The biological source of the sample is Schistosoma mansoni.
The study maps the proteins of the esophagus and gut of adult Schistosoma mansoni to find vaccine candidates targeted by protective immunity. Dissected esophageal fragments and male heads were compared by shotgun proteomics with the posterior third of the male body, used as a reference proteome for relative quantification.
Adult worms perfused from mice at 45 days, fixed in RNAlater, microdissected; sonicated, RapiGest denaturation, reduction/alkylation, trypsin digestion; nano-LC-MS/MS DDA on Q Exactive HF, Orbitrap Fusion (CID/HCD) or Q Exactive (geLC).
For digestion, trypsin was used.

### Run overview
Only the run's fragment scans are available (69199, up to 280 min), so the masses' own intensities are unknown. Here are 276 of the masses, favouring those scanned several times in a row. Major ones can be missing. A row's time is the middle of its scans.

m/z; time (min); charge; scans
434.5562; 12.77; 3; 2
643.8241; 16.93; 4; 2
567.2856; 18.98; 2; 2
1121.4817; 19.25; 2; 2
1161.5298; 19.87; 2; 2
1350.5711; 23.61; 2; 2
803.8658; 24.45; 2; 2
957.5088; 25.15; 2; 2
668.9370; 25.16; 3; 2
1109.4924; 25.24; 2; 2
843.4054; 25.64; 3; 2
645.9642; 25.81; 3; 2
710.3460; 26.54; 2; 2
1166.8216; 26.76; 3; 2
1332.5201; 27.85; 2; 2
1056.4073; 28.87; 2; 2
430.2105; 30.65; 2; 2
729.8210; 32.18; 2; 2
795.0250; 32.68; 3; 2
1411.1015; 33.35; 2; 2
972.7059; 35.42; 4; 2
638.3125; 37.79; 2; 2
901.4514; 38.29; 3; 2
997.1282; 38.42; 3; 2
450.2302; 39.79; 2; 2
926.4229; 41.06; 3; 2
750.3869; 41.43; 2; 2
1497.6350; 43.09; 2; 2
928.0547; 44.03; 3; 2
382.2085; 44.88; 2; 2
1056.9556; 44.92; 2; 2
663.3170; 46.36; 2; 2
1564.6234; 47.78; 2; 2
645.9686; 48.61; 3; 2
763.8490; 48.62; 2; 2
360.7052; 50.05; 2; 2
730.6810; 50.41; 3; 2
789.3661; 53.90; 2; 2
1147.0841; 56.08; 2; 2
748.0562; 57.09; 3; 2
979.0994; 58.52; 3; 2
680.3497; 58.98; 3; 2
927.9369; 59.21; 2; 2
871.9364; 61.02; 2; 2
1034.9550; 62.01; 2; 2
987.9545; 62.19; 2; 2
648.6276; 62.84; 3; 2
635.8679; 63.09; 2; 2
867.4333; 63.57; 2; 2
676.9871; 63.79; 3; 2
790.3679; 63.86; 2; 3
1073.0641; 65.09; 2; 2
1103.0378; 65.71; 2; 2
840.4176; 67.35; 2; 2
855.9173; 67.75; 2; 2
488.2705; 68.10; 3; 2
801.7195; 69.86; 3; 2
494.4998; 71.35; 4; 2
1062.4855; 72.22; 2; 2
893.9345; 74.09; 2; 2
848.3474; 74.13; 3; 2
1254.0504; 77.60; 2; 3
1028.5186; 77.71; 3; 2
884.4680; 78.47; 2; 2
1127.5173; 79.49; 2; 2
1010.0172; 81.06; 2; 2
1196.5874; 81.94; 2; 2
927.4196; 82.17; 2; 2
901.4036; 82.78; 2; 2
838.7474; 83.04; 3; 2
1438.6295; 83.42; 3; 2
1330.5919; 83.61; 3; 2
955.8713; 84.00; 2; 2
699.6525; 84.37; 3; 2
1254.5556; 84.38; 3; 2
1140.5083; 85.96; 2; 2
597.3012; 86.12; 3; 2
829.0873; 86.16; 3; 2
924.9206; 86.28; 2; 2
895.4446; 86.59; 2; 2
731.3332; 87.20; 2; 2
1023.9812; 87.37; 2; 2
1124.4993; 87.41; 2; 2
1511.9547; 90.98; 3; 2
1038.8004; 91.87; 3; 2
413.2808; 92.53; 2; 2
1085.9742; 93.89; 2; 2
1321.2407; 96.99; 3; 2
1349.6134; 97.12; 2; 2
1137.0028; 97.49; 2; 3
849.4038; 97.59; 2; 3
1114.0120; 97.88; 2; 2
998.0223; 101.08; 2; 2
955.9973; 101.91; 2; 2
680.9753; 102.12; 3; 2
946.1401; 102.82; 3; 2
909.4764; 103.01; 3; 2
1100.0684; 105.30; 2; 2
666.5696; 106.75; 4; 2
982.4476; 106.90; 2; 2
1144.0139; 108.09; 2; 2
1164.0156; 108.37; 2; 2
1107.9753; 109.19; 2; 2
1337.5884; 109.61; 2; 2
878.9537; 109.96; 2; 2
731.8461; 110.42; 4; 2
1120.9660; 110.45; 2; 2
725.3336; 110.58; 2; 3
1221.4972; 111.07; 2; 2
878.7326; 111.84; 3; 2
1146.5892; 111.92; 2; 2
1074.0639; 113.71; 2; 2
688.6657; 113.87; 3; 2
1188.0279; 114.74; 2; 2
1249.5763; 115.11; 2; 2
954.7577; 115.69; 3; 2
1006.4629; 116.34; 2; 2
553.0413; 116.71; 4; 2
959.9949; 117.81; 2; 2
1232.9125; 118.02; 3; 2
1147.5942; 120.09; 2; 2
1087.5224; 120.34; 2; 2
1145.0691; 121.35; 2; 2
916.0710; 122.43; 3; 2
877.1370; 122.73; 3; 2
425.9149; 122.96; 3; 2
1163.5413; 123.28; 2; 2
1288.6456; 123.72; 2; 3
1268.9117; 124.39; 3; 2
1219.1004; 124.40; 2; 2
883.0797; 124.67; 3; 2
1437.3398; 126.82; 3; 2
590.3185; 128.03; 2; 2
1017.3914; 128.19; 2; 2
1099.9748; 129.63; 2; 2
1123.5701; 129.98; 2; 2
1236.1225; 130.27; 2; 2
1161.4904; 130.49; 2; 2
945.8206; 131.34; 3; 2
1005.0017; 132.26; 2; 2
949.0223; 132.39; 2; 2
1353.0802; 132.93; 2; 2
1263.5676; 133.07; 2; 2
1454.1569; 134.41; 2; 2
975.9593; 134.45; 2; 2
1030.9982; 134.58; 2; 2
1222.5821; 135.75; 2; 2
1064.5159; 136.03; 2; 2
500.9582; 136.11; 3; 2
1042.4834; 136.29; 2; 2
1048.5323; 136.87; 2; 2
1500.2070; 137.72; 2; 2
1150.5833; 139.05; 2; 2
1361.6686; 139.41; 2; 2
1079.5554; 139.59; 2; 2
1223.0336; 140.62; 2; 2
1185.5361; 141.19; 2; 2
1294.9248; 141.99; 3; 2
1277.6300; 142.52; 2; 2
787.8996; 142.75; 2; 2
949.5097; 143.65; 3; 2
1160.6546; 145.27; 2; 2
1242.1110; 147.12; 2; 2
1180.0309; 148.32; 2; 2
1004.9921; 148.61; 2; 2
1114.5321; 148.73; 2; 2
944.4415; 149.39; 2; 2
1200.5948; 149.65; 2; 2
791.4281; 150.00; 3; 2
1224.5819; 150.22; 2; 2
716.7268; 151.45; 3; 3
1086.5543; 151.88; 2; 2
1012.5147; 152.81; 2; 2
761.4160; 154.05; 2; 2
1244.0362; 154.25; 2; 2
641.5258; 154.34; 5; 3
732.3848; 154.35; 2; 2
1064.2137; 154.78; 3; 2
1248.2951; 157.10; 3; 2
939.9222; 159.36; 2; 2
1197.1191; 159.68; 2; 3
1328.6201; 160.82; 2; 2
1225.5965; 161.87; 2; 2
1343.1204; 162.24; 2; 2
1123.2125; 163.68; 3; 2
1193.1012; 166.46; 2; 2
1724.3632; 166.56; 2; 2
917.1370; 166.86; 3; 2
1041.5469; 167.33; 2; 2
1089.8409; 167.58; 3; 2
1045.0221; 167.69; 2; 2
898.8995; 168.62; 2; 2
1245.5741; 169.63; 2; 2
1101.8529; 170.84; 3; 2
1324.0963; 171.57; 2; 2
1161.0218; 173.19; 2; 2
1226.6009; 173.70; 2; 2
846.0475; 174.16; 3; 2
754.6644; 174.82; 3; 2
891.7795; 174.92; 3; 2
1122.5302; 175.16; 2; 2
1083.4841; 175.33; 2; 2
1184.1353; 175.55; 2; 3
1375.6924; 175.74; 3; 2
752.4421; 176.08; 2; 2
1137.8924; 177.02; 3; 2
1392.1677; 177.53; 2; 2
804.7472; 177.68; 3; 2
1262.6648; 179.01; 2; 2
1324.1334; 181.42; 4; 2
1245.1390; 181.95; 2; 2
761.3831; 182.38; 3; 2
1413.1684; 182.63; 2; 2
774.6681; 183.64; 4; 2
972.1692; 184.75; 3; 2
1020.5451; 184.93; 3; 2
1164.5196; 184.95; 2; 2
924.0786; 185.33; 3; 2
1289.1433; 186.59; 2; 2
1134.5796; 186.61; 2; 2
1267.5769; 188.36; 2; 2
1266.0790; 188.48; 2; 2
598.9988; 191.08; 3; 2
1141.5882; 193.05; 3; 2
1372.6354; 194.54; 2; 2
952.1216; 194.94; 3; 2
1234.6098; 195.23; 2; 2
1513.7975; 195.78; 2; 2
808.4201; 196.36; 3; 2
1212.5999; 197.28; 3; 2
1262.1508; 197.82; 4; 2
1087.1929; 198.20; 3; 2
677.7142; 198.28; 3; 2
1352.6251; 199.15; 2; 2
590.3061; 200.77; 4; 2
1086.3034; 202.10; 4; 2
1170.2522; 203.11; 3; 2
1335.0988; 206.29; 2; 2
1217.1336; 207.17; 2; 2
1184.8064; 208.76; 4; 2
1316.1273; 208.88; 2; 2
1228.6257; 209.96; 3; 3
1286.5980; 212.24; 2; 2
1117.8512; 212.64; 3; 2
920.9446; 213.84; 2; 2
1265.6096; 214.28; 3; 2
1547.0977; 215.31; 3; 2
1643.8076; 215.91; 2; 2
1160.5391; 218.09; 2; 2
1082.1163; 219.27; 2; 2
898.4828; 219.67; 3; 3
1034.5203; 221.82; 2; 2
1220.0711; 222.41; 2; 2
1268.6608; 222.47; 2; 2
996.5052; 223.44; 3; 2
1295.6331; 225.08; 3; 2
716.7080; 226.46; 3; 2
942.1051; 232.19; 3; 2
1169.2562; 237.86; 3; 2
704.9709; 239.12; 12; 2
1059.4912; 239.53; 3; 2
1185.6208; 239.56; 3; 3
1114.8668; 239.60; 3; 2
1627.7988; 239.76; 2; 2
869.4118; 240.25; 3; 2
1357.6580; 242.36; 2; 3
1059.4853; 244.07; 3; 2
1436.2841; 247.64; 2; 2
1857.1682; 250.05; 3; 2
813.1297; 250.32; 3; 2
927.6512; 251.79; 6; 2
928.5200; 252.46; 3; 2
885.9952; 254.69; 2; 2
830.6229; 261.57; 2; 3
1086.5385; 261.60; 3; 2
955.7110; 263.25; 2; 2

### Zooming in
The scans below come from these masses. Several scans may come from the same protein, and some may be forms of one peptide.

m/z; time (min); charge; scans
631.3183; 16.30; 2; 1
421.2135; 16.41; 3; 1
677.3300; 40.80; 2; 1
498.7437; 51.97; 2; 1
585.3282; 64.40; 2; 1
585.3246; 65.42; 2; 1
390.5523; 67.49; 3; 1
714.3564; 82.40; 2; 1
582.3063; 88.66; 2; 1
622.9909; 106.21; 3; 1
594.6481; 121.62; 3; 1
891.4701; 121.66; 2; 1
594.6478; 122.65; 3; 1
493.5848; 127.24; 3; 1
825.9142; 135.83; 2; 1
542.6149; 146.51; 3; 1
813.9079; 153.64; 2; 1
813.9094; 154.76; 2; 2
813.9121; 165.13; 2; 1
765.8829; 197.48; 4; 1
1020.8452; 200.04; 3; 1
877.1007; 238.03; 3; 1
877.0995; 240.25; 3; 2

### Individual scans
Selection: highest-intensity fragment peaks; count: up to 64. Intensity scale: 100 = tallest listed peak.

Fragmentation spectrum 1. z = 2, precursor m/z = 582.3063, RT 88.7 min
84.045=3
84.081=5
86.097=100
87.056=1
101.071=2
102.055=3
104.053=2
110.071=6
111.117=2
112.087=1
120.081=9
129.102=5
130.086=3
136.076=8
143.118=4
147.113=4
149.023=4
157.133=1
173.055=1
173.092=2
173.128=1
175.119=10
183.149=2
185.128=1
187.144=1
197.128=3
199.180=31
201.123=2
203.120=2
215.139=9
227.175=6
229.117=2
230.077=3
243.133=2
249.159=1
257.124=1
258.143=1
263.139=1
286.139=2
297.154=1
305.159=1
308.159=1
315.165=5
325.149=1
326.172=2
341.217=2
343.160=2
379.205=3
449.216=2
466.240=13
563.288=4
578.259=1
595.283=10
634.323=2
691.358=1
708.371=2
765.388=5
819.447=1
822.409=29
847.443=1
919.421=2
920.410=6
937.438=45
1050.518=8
Rank 1: ILN(+0.98)GGIESGFR, 0.99
Annotated peaks: 84.05 is imm. E-H2O, 86.10 is imm. L/I, 102.06 is imm. E, 112.09 is imm. R-NH3, 120.08 is imm. F, 173.06 is internal-N(+0.98)G, 175.12 is y(1), 199.18 is a(2), 201.12 is internal-LN(+0.98)-CO, 215.14 is internal-IE-CO, 227.18 is b(2), 229.12 is internal-LN(+0.98), 230.08 is internal-N(+0.98)GG, 243.13 is internal-IE, 286.14 is internal-LN(+0.98)G, 305.16 is y(2)-NH3, 343.16 is internal-LN(+0.98)GG, 379.21 is y(3), 449.22 is y(4)-NH3, 466.24 is y(4), 578.26 is y(5)-NH3, 595.28 is y(5), 708.37 is y(6), 765.39 is y(7), 822.41 is y(8), 919.42 is y(9)-H2O, 920.41 is y(9)-NH3, 937.44 is y(9), 1050.52 is y(10)

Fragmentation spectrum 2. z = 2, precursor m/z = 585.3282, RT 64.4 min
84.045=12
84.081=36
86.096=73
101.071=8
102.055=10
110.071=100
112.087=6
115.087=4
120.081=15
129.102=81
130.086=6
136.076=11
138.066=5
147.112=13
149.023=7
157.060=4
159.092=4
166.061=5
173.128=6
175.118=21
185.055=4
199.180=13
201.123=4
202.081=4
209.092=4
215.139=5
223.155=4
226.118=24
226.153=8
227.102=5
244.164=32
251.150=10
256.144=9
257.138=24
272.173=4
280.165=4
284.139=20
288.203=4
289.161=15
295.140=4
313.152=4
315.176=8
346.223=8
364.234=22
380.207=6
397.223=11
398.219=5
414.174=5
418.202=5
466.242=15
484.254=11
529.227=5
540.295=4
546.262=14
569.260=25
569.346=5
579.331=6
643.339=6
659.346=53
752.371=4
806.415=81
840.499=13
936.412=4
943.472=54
Rank 1: LLHFLQEGGR, 0.90
Annotated peaks: 84.05 is imm. E-H2O, 86.10 is imm. L/I, 101.07 is imm. Q, 102.06 is imm. E, 110.07 is imm. H, 112.09 is imm. R-NH3, 120.08 is imm. F, 175.12 is y(1), 199.18 is a(2), 223.16 is internal-LH-CO, 251.15 is internal-LH, 289.16 is y(3), 346.22 is b(3)-H2O, 364.23 is b(3), 398.22 is internal-LHF, 418.20 is y(4), 546.26 is y(5), 659.35 is y(6), 806.42 is y(7), 943.47 is y(8)

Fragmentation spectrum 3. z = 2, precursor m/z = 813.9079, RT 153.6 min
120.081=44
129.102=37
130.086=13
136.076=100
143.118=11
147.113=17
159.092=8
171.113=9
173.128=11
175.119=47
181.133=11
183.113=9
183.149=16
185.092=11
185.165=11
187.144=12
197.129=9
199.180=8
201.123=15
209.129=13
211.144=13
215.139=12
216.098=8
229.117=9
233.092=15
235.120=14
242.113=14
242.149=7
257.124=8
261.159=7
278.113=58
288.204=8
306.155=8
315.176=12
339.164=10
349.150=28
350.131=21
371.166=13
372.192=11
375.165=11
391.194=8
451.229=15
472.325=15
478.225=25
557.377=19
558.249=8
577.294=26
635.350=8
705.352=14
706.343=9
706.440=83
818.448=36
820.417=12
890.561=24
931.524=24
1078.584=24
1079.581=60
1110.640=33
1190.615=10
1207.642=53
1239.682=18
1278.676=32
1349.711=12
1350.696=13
Rank 1: YNAAQ(+0.98)FLLQVSSER, 0.90
Annotated peaks: 120.08 is imm. F, 136.08 is imm. Y, 175.12 is y(1), 242.15 is internal-LQ, 257.12 is internal-NAA, 261.16 is internal-FL, 278.11 is b(2), 349.15 is b(3), 391.19 is y(3), 478.23 is y(4), 577.29 is y(5), 705.35 is y(6), 818.45 is y(7), 931.52 is y(8), 1078.58 is y(9), 1190.62 is y(10)-NH3, 1207.64 is y(10), 1278.68 is y(11), 1349.71 is y(12)

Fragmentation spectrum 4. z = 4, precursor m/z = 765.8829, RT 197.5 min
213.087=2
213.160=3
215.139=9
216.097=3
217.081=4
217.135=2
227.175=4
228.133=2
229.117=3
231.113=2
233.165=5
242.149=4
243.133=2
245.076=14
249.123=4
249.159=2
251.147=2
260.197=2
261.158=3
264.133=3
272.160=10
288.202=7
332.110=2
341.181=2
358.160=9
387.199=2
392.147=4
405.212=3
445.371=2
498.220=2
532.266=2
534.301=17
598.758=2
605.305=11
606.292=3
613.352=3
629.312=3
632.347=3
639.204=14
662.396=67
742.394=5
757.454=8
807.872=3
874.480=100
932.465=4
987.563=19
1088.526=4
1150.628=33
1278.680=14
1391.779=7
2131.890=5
Rank 1: TAVLDELFTNSSDEFLQYLPDKPVYR, 0.90
Annotated peaks: 213.09 is internal-PD, 213.16 is internal-VL, 215.14 is internal-EL-CO, 216.10 is internal-TN, 217.08 is internal-DE-CO, 229.12 is internal-LD, 231.11 is internal-FT-H2O, 233.17 is internal-LF-CO, 242.15 is internal-LQ, 243.13 is internal-EL, 245.08 is internal-DE, 249.12 is internal-FT, 261.16 is internal-LF, 272.16 is b(3), 332.11 is internal-SDE, 341.18 is internal-PDK, 358.16 is internal-LDE, 392.15 is internal-DEF, 405.21 is internal-LQY, 534.30 is y(4), 629.31 is b(6), 662.40 is y(5), 742.39 is b(7), 874.48 is y(7), 987.56 is y(8), 1150.63 is y(9), 1278.68 is y(10), 1391.78 is y(11)

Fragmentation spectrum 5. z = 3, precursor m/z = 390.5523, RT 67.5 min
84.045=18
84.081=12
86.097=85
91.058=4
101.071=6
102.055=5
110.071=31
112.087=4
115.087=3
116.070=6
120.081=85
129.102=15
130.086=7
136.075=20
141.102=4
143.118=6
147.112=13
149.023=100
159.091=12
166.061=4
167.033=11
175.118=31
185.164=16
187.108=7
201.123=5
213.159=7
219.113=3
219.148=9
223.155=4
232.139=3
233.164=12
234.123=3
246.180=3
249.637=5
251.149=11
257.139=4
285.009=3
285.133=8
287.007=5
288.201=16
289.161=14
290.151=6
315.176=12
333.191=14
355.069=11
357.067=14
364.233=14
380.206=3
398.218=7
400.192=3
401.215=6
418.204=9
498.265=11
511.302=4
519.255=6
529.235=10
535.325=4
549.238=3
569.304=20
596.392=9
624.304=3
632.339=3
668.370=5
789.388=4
The same neutral mass as scan 2, at another charge, but 3 min later. Recurring here: that scan's b(3), y(1), y(3) and y(4).
Rank 1: LLHFLQEGGR, 0.98
Annotated peaks: 84.05 is imm. E-H2O, 86.10 is imm. L/I, 101.07 is imm. Q, 102.06 is imm. E, 110.07 is imm. H, 112.09 is imm. R-NH3, 120.08 is imm. F, 175.12 is y(1), 232.14 is y(2), 289.16 is y(3), 364.23 is b(3), 398.22 is internal-LHF, 400.19 is y(4)-H2O, 418.20 is y(4), 498.27 is b(9)(2+), 511.30 is b(4), 529.24 is y(5)-NH3, 789.39 is y(7)-NH3

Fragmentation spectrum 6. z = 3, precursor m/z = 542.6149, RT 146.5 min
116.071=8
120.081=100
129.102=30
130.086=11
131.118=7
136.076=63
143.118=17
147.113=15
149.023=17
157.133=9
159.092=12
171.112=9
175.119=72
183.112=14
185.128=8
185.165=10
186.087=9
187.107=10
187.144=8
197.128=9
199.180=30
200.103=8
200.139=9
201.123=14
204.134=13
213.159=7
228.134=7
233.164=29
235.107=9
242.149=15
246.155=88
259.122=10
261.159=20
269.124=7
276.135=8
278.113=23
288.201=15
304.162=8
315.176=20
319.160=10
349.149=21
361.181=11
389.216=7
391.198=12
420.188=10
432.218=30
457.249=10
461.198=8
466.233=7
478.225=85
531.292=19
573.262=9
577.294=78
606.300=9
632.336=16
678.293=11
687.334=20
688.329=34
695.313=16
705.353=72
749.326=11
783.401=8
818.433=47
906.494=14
Against scan 3, the neutral mass is about 0.98 Da lighter. Recurring here: scan 3's b(2), b(3), y(1), y(3), y(4), y(5), y(6) and y(7).
Rank 1: YNAAQFLLQVSSER, 0.99
Annotated peaks: 120.08 is imm. F, 136.08 is imm. Y, 175.12 is y(1), 186.09 is internal-NA, 187.11 is internal-VS, 200.10 is internal-AQ, 200.14 is internal-QV-CO, 228.13 is internal-QV, 233.16 is internal-FL-CO, 242.15 is internal-LQ, 261.16 is internal-FL, 276.14 is internal-QF, 278.11 is b(2), 304.16 is y(2), 349.15 is b(3), 389.22 is internal-QFL, 391.20 is y(3), 420.19 is b(4), 461.20 is y(4)-NH3, 478.23 is y(4), 577.29 is y(5), 678.29 is b(6)-NH3, 687.33 is y(6)-H2O, 688.33 is y(6)-NH3, 695.31 is b(6), 705.35 is y(6), 818.43 is y(7)

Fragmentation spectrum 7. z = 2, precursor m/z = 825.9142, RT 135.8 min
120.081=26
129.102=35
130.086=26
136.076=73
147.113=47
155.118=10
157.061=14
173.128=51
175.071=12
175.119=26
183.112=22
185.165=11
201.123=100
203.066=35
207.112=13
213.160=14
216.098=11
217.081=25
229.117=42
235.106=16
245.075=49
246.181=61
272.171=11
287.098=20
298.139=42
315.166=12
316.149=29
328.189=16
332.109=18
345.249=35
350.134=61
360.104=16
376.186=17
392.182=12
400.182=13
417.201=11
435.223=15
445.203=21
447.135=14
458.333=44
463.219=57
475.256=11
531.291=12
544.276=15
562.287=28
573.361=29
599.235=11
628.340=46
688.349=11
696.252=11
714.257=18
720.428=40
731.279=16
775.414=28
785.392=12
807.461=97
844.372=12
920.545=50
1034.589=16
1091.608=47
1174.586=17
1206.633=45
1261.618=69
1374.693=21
Rank 1: LSDEDGNLSFDLVVK, 0.99
Annotated peaks: 120.08 is imm. F, 129.10 is y(1)-H2O, 130.09 is y(1)-NH3, 147.11 is y(1), 173.13 is a(2), 175.07 is internal-SD-CO, 183.11 is b(2)-H2O, 185.17 is internal-LV-CO, 201.12 is b(2), 203.07 is internal-SD, 207.11 is internal-SF-CO, 213.16 is internal-LV, 217.08 is internal-DE-CO, 229.12 is internal-DL, 235.11 is internal-SF, 245.08 is internal-DE, 246.18 is y(2), 287.10 is internal-DGN, 298.14 is b(3)-H2O, 315.17 is internal-NLS, 316.15 is b(3), 328.19 is internal-DLV, 332.11 is internal-SDE, 345.25 is y(3), 350.13 is internal-SFD, 360.10 is internal-DED, 376.19 is internal-FDL, 400.18 is internal-DGNL, 447.14 is internal-SDED, 458.33 is y(4), 463.22 is internal-LSFD, 475.26 is internal-FDLV, 573.36 is y(5), 599.24 is b(6)-H2O, 714.26 is b(7)-NH3, 720.43 is y(6), 731.28 is b(7), 807.46 is y(7), 844.37 is b(8), 920.55 is y(8), 1034.59 is y(9), 1091.61 is y(10), 1206.63 is y(11)

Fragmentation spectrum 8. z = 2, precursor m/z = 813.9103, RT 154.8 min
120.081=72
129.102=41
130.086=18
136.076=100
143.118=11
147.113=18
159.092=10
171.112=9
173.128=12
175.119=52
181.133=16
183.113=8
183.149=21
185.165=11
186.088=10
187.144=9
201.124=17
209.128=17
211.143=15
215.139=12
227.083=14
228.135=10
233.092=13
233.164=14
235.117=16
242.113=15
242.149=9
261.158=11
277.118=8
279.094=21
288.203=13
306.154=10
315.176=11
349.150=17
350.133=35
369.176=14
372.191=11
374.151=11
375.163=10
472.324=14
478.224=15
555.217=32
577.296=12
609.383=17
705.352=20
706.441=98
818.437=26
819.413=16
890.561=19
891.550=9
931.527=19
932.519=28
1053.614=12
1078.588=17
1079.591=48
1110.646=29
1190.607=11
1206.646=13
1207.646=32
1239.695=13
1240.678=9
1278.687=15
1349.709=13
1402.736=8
The same precursor as scan 3. The peaks in common include that scan's y(4), y(5), y(6), y(7), y(8), y(9), y(10) and y(12).
Rank 1: YNAAQ(+0.98)FLLQVSSER, 0.65; YN(+0.98)AAQFLLQVSSER, 0.30
Annotated peaks, taking the likeliest candidate: 120.08 is imm. F, 136.08 is imm. Y, 175.12 is y(1), 349.15 is b(3), 478.22 is y(4), 577.30 is y(5), 705.35 is y(6), 818.44 is y(7), 931.53 is y(8), 1078.59 is y(9), 1190.61 is y(10)-NH3, 1207.65 is y(10), 1349.71 is y(12)

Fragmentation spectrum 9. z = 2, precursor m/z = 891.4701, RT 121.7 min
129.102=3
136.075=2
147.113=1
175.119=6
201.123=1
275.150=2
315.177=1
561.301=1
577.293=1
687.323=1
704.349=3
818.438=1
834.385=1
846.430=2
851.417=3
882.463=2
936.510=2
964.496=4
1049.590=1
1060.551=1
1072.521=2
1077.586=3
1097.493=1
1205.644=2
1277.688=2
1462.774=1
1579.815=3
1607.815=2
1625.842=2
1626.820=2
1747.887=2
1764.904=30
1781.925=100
Relative to scan 6, the neutral mass is about 156.10 Da heavier. Recurring here: scan 6's y(1), y(5) and y(7). Shifted by that mass: that scan's b(6) to 851.42 (b(7) here).
Rank 1: RYNAAQFLLQVSSER, 0.99
Annotated peaks: 136.08 is imm. Y, 175.12 is y(1), 577.29 is y(5), 687.32 is b(6)-NH3, 704.35 is b(6), 818.44 is y(7), 834.39 is b(7)-NH3, 851.42 is b(7), 882.46 is parent-H2O(2+), 936.51 is a(8), 964.50 is b(8), 1049.59 is a(9), 1060.55 is b(9)-NH3, 1077.59 is b(9), 1205.64 is b(10), 1277.69 is y(11), 1462.77 is y(13), 1579.82 is a(14), 1607.82 is b(14), 1625.84 is y(14), 1781.93 is parent

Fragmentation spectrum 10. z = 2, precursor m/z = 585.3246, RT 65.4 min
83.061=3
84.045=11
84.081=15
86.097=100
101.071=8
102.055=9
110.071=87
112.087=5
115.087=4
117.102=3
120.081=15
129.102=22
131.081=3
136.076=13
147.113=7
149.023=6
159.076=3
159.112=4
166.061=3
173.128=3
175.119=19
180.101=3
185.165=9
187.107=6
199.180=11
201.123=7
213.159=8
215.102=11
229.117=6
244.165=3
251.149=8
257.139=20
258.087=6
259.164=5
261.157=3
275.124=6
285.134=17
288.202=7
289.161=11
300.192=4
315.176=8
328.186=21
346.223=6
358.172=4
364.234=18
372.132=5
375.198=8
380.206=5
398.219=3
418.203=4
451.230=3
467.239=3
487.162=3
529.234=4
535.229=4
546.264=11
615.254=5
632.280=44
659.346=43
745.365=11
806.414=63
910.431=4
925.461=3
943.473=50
The same neutral mass as scan 5, at another charge, but 2 min earlier. Recurring here: that scan's b(3), y(1), y(3) and y(4).
Rank 1: LLHFLQEGGR, 0.99
Annotated peaks: 84.05 is imm. E-H2O, 86.10 is imm. L/I, 101.07 is imm. Q, 102.06 is imm. E, 110.07 is imm. H, 112.09 is imm. R-NH3, 120.08 is imm. F, 175.12 is y(1), 199.18 is a(2), 251.15 is internal-LH, 257.14 is internal-HF-CO, 285.13 is internal-HF, 289.16 is y(3), 346.22 is b(3)-H2O, 364.23 is b(3), 398.22 is internal-LHF, 418.20 is y(4), 529.23 is y(5)-NH3, 546.26 is y(5), 659.35 is y(6), 806.41 is y(7), 925.46 is y(8)-H2O, 943.47 is y(8)
Likely interfering peptide: VDIVIPC(+57.02)NNK (2+, m/z 586.31): 147.11 is y(1), 215.10 is b(2), 261.16 is y(2), 328.19 is b(3), 375.20 is y(3), 535.23 is y(4), 632.28 is y(5), 745.37 is y(6)

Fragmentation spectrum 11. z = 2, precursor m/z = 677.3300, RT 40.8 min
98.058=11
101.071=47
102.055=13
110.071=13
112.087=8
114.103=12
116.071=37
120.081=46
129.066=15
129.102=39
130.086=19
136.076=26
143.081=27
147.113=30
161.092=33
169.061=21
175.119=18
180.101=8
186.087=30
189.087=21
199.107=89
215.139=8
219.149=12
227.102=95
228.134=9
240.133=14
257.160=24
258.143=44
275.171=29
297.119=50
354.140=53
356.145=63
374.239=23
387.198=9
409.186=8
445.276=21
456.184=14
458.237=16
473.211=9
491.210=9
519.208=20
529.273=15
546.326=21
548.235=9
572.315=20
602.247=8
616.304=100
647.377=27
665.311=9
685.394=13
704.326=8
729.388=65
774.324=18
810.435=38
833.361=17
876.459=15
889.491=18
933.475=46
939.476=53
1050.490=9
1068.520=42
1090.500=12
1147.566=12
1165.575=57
Rank 1: STPEEYTTAVQK, 0.99
Annotated peaks: 101.07 is imm. Q, 102.06 is imm. E, 129.10 is y(1)-H2O, 130.09 is y(1)-NH3, 136.08 is imm. Y, 147.11 is y(1), 161.09 is a(2), 189.09 is b(2), 257.16 is y(2)-H2O, 258.14 is a(3), 275.17 is y(2), 356.15 is internal-PEE, 374.24 is y(3), 445.28 is y(4), 519.21 is internal-PEEY, 546.33 is y(5), 647.38 is y(6), 810.44 is y(7), 939.48 is y(8), 1068.52 is y(9), 1147.57 is y(10)-H2O, 1165.58 is y(10)

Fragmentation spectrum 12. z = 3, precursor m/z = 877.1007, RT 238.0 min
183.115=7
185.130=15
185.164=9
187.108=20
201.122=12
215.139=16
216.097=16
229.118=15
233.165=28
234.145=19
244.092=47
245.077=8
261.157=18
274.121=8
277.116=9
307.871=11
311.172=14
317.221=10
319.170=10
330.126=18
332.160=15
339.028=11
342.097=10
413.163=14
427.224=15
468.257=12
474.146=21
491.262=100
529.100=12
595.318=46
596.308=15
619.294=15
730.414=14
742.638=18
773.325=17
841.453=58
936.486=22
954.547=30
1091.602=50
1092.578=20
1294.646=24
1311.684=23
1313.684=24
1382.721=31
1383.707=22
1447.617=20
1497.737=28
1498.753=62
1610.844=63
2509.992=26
Rank 1: SVNEDDVFLIDAGYHLFVYIGSR, 0.90
Annotated peaks: 187.11 is b(2), 244.09 is internal-DAG, 319.17 is y(3), 413.16 is b(4)-NH3, 474.15 is internal-NEDD, 595.32 is y(5), 841.45 is y(7), 954.55 is y(8), 1091.60 is y(9), 1294.65 is y(11)-NH3, 1311.68 is y(11), 1382.72 is y(12), 1497.74 is y(13), 1610.84 is y(14)

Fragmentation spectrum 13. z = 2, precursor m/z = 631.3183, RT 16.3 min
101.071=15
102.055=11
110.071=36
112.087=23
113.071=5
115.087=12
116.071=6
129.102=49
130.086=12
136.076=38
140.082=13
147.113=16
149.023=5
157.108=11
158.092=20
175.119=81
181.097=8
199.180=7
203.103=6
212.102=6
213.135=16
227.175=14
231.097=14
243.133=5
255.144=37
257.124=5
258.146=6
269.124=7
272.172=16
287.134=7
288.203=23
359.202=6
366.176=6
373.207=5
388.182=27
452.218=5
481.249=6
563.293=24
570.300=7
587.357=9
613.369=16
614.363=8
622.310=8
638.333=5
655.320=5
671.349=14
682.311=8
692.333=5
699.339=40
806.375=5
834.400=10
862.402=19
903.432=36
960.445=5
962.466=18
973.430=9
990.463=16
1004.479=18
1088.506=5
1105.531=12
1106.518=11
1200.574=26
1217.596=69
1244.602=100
Rank 1: RTTPNEYQPR, 0.99
Annotated peaks: 101.07 is imm. Q, 102.06 is imm. E, 112.09 is imm. R-NH3, 136.08 is imm. Y, 157.11 is y(1)-H2O, 158.09 is y(1)-NH3, 175.12 is y(1), 255.14 is y(2)-NH3, 272.17 is y(2), 359.20 is b(3), 452.22 is y(7)(2+), 563.29 is y(4), 570.30 is b(5), 622.31 is parent-H2O(2+), 671.35 is a(6), 682.31 is b(6)-NH3, 692.33 is y(5), 699.34 is b(6), 806.38 is y(6), 862.40 is b(7), 903.43 is y(7), 962.47 is a(8), 973.43 is b(8)-NH3, 990.46 is b(8), 1004.48 is y(8), 1088.51 is y(9)-NH3, 1105.53 is y(9)

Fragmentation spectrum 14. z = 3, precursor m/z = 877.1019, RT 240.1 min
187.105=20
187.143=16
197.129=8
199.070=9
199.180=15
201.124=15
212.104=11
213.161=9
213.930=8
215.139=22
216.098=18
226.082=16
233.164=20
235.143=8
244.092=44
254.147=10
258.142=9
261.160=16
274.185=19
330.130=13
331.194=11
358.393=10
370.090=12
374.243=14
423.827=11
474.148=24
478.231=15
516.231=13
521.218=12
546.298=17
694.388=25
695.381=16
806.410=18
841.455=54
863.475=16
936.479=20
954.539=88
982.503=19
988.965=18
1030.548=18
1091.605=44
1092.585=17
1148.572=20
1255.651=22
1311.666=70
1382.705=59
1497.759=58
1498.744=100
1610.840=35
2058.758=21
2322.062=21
Same precursor as scan 12, but 2 min later. Recurring here: that scan's b(2), y(7), y(8), y(9), y(11), y(12), y(13) and y(14).
Rank 1: SVNEDDVFLIDAGYHLFVYIGSR, 0.90
Annotated peaks: 187.11 is b(2), 244.09 is internal-DAG, 258.14 is internal-IGS, 330.13 is internal-DDV, 374.24 is internal-FLI, 474.15 is internal-NEDD, 546.30 is y(9)(2+), 694.39 is y(6), 841.46 is y(7), 954.54 is y(8), 1091.61 is y(9), 1311.67 is y(11), 1382.71 is y(12), 1497.76 is y(13), 1610.84 is y(14)

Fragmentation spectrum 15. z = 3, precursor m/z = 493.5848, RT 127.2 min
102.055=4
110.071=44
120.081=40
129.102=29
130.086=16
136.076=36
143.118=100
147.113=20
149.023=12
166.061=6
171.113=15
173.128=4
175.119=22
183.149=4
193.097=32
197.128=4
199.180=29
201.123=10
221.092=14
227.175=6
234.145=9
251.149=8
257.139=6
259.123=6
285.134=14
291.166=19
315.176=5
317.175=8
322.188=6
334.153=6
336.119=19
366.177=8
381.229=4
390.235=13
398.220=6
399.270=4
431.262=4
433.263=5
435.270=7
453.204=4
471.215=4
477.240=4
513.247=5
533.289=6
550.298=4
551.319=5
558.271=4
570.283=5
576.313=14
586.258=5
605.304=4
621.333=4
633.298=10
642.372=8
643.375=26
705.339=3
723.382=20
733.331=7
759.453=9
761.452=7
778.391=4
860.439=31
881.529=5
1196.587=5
Rank 1: GLGYDIHFWVGSK, 0.99
Annotated peaks: 110.07 is imm. H, 120.08 is imm. F, 129.10 is y(1)-H2O, 130.09 is y(1)-NH3, 136.08 is imm. Y, 143.12 is a(2), 147.11 is y(1), 171.11 is b(2), 193.10 is internal-GY-CO, 221.09 is internal-GY, 234.15 is y(2), 251.15 is internal-IH, 257.14 is internal-HF-CO, 285.13 is internal-HF, 291.17 is y(3), 334.15 is internal-FW, 336.12 is internal-GYD, 366.18 is internal-DIH, 390.24 is y(4), 398.22 is internal-IHF, 471.22 is internal-HFW, 513.25 is internal-DIHF, 570.28 is internal-HFWV, 576.31 is y(5), 723.38 is y(6), 860.44 is y(7)

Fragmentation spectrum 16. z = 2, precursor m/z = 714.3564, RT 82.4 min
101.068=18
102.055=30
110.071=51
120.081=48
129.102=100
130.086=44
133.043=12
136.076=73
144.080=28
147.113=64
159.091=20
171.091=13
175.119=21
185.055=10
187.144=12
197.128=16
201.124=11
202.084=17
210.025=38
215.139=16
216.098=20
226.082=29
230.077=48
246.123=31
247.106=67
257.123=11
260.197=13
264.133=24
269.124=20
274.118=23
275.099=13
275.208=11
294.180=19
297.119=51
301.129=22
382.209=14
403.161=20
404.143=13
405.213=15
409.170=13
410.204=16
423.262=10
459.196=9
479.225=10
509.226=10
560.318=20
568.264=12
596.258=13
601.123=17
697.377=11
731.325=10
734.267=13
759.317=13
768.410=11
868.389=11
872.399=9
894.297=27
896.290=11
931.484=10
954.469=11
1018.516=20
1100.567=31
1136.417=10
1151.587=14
Rank 1: (-17.03)-QNALSYAHHYLK, 0.99
Annotated peaks: 110.07 is imm. H, 129.10 is y(1)-H2O, 130.09 is y(1)-NH3, 136.08 is imm. Y, 147.11 is y(1), 226.08 is b(2), 260.20 is y(2), 269.12 is a(3), 297.12 is b(3), 382.21 is a(4), 410.20 is b(4), 423.26 is y(3), 459.20 is internal-SYAH, 479.23 is b(5)-H2O, 509.23 is internal-YAHH, 560.32 is y(4), 697.38 is y(5), 768.41 is y(6), 868.39 is b(8), 931.48 is y(7), 1018.52 is y(8)

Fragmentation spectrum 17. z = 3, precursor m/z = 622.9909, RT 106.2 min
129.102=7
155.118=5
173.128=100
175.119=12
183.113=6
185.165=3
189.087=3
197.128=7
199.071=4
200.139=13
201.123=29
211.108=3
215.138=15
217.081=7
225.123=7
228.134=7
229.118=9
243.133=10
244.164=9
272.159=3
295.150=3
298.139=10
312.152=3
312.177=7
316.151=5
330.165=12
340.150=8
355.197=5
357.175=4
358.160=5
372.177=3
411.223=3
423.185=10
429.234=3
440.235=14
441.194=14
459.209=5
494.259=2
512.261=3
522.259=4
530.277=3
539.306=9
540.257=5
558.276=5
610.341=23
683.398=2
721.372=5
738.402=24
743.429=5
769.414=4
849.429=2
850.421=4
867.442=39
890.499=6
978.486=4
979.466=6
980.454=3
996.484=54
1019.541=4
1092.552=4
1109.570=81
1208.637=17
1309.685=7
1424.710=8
Rank 1: TVELDTVLEEQAVQHR, 0.99
Annotated peaks: 173.13 is a(2), 175.12 is y(1), 183.11 is b(2)-H2O, 189.09 is internal-DT-CO, 199.07 is internal-DT-H2O, 200.14 is internal-VQ-CO, 201.12 is b(2), 211.11 is internal-VE-H2O, 215.14 is internal-EL-CO, 217.08 is internal-DT, 225.12 is internal-EL-H2O, 228.13 is internal-VQ, 229.12 is internal-VE, 243.13 is internal-EL, 295.15 is y(2)-NH3, 298.14 is internal-DTV-H2O, 312.15 is b(3)-H2O, 312.18 is y(2), 316.15 is internal-DTV, 330.17 is b(3), 340.15 is internal-ELD-H2O, 358.16 is internal-ELD, 372.18 is internal-LEE, 429.23 is internal-LDTV, 440.24 is y(3), 459.21 is internal-ELDT, 539.31 is y(4), 558.28 is b(5), 610.34 is y(5), 721.37 is y(6)-NH3, 738.40 is y(6), 849.43 is y(7)-H2O, 850.42 is y(7)-NH3, 867.44 is y(7), 979.47 is y(8)-NH3, 996.48 is y(8), 1092.55 is y(9)-NH3, 1109.57 is y(9), 1208.64 is y(10), 1309.69 is y(11), 1424.71 is y(12)

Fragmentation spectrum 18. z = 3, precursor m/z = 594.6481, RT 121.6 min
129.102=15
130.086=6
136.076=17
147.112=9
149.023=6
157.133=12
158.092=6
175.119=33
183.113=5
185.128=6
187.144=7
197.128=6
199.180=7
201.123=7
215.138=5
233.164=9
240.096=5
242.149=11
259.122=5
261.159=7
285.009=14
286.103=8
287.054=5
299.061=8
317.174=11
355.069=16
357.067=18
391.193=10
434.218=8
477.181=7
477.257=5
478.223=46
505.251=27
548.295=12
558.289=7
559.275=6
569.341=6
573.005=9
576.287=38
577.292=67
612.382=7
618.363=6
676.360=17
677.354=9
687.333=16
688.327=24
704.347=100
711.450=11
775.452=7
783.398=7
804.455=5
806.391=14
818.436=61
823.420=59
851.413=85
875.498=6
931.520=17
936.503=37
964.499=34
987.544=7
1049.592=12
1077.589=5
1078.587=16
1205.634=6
The same neutral mass as scan 9, in a different charge state and at about the same time. Shared peaks include that scan's b(6), b(7), b(8), b(9), b(10), y(1), y(5) and y(7).
Rank 1: RYNAAQFLLQVSSER, 0.99
Annotated peaks: 136.08 is imm. Y, 158.09 is y(1)-NH3, 175.12 is y(1), 233.16 is internal-FL-CO, 242.15 is internal-LQ, 261.16 is internal-FL, 391.19 is y(3), 434.22 is b(3), 477.26 is a(4), 478.22 is y(4), 505.25 is b(4), 548.30 is a(5), 576.29 is b(5), 577.29 is y(5), 688.33 is y(6)-NH3, 704.35 is b(6), 818.44 is y(7), 823.42 is a(7), 851.41 is b(7), 931.52 is y(8), 936.50 is a(8), 964.50 is b(8), 1049.59 is a(9), 1077.59 is b(9), 1078.59 is y(9), 1205.63 is b(10)

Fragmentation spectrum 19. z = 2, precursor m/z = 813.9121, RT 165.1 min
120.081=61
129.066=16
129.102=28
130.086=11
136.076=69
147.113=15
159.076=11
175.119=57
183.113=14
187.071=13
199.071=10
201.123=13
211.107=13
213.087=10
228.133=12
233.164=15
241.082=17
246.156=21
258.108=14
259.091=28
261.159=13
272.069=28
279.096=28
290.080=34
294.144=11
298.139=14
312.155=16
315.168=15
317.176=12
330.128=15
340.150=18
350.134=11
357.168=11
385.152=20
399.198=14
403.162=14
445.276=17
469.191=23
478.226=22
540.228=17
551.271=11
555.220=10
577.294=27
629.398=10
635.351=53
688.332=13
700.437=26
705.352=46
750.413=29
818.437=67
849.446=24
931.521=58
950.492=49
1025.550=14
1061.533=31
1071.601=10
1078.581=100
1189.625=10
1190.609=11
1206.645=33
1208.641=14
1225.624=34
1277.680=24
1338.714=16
The same precursor as scan 3, but 11 min later. A modification may sit on another residue here, which would move the fragments between the two sites. Recurring here: that scan's y(1), y(4), y(5), y(6), y(7), y(8) and y(9).
Rank 1: YN(+0.98)AAQFLLQVSSER, 0.99
Annotated peaks: 120.08 is imm. F, 136.08 is imm. Y, 159.08 is internal-N(+0.98)A-CO, 175.12 is y(1), 187.07 is internal-N(+0.98)A, 228.13 is internal-QV, 233.16 is internal-FL-CO, 258.11 is internal-N(+0.98)AA, 261.16 is internal-FL, 279.10 is b(2), 315.17 is internal-QVS, 350.13 is b(3), 403.16 is b(4)-H2O, 478.23 is y(4), 577.29 is y(5), 705.35 is y(6), 818.44 is y(7), 931.52 is y(8), 1078.58 is y(9), 1189.63 is y(10)-NH3, 1206.65 is y(10), 1277.68 is y(11)

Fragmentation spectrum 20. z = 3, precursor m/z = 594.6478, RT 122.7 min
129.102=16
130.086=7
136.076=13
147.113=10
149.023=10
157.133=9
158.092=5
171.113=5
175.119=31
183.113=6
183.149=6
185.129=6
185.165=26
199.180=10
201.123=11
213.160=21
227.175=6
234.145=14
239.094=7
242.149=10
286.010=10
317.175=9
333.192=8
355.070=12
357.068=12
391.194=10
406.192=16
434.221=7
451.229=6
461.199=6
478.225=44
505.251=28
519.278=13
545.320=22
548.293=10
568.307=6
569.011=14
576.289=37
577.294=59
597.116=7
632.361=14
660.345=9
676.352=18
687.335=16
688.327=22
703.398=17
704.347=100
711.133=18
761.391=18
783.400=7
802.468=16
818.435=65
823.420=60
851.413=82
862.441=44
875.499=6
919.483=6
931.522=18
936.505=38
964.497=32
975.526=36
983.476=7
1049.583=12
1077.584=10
Same precursor as scan 18. The peaks in common include that scan's b(8), b(9), y(1), y(3), y(4), y(5), y(7) and y(8).
Rank 1: RYNAAQFLLQVSSER, 0.99
Annotated peaks: 136.08 is imm. Y, 158.09 is y(1)-NH3, 175.12 is y(1), 199.18 is internal-LL-CO, 227.18 is internal-LL, 242.15 is internal-LQ, 391.19 is y(3), 461.20 is y(4)-NH3, 478.23 is y(4), 505.25 is b(4), 548.29 is a(5), 576.29 is b(5), 577.29 is y(5), 676.35 is a(6), 687.34 is y(6)-H2O, 688.33 is y(6)-NH3, 704.35 is b(6), 818.44 is y(7), 823.42 is a(7), 851.41 is b(7), 931.52 is y(8), 936.51 is a(8), 964.50 is b(8), 1049.58 is a(9), 1077.58 is b(9)

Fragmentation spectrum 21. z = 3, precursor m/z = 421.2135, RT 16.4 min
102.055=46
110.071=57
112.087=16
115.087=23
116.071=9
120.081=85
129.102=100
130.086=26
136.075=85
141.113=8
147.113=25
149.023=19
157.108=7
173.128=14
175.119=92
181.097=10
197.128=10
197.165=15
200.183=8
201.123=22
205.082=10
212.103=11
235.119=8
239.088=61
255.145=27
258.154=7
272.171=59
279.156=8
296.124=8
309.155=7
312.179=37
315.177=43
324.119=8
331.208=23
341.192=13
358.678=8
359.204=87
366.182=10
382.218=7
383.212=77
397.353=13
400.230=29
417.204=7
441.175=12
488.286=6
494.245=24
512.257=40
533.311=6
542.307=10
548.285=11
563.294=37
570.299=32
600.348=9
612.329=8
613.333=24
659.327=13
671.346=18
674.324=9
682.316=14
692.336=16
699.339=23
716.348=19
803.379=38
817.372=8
Same neutral mass as scan 13, at another charge and at about the same time. The peaks in common include that scan's b(3), b(5), b(6), y(1), y(2), y(4) and y(5).
Rank 1: RTTPNEYQPR, 0.99
Annotated peaks: 102.06 is imm. E, 112.09 is imm. R-NH3, 136.08 is imm. Y, 157.11 is y(1)-H2O, 175.12 is y(1), 255.15 is y(2)-NH3, 258.15 is b(2), 272.17 is y(2), 331.21 is a(3), 341.19 is b(3)-H2O, 359.20 is b(3), 382.22 is y(3)-H2O, 400.23 is y(3), 542.31 is a(5), 563.29 is y(4), 570.30 is b(5), 671.35 is a(6), 674.32 is y(5)-H2O, 682.32 is b(6)-NH3, 692.34 is y(5), 699.34 is b(6)

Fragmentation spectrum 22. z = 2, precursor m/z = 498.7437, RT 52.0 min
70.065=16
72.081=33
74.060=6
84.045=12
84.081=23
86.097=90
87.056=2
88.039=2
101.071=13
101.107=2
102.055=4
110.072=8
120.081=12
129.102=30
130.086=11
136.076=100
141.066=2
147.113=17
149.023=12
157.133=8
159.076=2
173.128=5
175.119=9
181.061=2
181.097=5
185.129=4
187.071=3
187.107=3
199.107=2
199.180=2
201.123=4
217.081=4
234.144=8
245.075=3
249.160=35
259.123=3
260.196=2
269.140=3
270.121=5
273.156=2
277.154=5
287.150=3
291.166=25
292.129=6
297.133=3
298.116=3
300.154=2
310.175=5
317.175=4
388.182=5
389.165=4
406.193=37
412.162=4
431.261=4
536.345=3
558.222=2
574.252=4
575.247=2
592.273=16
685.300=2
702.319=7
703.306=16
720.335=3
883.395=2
Rank 1: LYQWN(+0.98)GSK, 0.99
Annotated peaks: 84.05 is imm. Q-NH3, 84.08 is imm. K-NH3, 86.10 is imm. L/I, 101.07 is imm. Q, 101.11 is imm. K, 129.10 is y(1)-H2O, 130.09 is y(1)-NH3, 136.08 is imm. Y, 147.11 is y(1), 234.14 is y(2), 249.16 is a(2), 273.16 is y(3)-H2O, 277.15 is b(2), 291.17 is y(3), 292.13 is internal-YQ, 388.18 is b(3)-NH3, 389.17 is y(4)-NH3, 406.19 is y(4), 575.25 is y(5)-NH3, 592.27 is y(5), 702.32 is y(6)-H2O, 703.31 is y(6)-NH3, 720.34 is y(6), 883.40 is y(7)

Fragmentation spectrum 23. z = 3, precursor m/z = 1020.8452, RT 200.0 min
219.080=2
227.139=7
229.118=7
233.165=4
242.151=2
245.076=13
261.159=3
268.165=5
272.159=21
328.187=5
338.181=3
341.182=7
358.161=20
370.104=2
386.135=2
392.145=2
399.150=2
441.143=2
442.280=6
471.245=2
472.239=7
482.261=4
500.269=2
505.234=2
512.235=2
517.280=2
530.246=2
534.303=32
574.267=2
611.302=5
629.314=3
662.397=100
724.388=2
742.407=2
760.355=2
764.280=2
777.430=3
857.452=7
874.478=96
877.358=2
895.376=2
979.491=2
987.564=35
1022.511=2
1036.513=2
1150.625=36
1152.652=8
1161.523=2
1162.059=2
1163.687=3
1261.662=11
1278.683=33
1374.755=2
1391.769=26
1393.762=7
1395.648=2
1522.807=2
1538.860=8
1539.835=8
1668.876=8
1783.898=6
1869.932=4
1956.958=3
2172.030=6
The same neutral mass as scan 4, at another charge, but 3 min later. The peaks in common include scan 4's b(7), y(4), y(5), y(7), y(8), y(9), y(10) and y(11).
Rank 1: TAVLDELFTNSSDEFLQYLPDKPVYR, 0.99
Annotated peaks: 229.12 is internal-LD, 233.17 is internal-LF-CO, 242.15 is internal-LQ, 245.08 is internal-DE, 261.16 is internal-LF, 272.16 is b(3), 328.19 is internal-VLD, 338.18 is y(2), 341.18 is internal-PDK, 358.16 is internal-LDE, 392.15 is internal-DEF, 471.25 is internal-LDEL, 482.26 is b(5)-H2O, 500.27 is b(5), 517.28 is y(4)-NH3, 534.30 is y(4), 611.30 is b(6)-H2O, 629.31 is b(6), 662.40 is y(5), 724.39 is b(7)-H2O, 742.41 is b(7), 777.43 is y(6), 857.45 is y(7)-NH3, 874.48 is y(7), 987.56 is y(8), 1150.63 is y(9), 1261.66 is y(10)-NH3, 1278.68 is y(10), 1374.76 is y(11)-NH3, 1391.77 is y(11), 1538.86 is y(12), 1869.93 is y(15), 1956.96 is y(16), 2172.03 is y(18)

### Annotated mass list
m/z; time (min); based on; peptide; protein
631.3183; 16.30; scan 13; RTTPNEYQPR; Putative gelsolin (A0A3Q0KUI2)
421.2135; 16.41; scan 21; RTTPNEYQPR; Putative gelsolin (A0A3Q0KUI2)
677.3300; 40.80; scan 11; STPEEYTTAVQK; Putative gelsolin (A0A3Q0KUI2)
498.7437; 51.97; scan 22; LYQWN(+0.98)GSK; Putative gelsolin (A0A3Q0KUI2)
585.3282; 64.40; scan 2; LLHFLQEGGR; Putative gelsolin (A0A3Q0KUI2)
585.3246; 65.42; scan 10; LLHFLQEGGR; Putative gelsolin (A0A3Q0KUI2)
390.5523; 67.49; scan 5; LLHFLQEGGR; Putative gelsolin (A0A3Q0KUI2)
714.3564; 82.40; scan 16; (-17.03)-QNALSYAHHYLK; Putative gelsolin (A0A3Q0KUI2)
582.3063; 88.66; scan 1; ILN(+0.98)GGIESGFR; Putative gelsolin (A0A3Q0KUI2)
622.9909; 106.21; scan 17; TVELDTVLEEQAVQHR; Putative gelsolin (A0A3Q0KUI2)
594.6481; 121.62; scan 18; RYNAAQFLLQVSSER; Putative gelsolin (A0A3Q0KUI2)
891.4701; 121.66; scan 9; RYNAAQFLLQVSSER; Putative gelsolin (A0A3Q0KUI2)
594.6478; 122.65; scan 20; RYNAAQFLLQVSSER; Putative gelsolin (A0A3Q0KUI2)
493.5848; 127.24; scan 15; GLGYDIHFWVGSK; Putative gelsolin (A0A3Q0KUI2)
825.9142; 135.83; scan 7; LSDEDGNLSFDLVVK; Putative gelsolin (A0A3Q0KUI2)
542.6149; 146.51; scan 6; YNAAQFLLQVSSER; Putative gelsolin (A0A3Q0KUI2)
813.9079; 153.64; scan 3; YNAAQ(+0.98)FLLQVSSER; Putative gelsolin (A0A3Q0KUI2)
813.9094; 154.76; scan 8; YNAAQ(+0.98)FLLQVSSER (site uncertain); Putative gelsolin (A0A3Q0KUI2)
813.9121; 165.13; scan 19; YN(+0.98)AAQFLLQVSSER; Putative gelsolin (A0A3Q0KUI2)
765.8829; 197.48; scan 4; TAVLDELFTNSSDEFLQYLPDKPVYR; Putative gelsolin (A0A3Q0KUI2)
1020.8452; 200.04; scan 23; TAVLDELFTNSSDEFLQYLPDKPVYR; Putative gelsolin (A0A3Q0KUI2)
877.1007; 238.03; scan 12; SVNEDDVFLIDAGYHLFVYIGSR; Putative gelsolin (A0A3Q0KUI2)
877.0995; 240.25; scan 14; SVNEDDVFLIDAGYHLFVYIGSR; Putative gelsolin (A0A3Q0KUI2)

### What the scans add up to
- Scans 1, 2, 3, 4, 5, 6, 7, 8, 9, 10, 11, 12, 13, 14, 15, 16, 17, 18, 19, 20, 21, 22 and 23: 13 peptides of Putative gelsolin (A0A3Q0KUI2). These scans cover residues 88-128, 147-177, 205-212, 218-232, 238-263, 277-291, 298-320 and 327-338 of its 373 residues.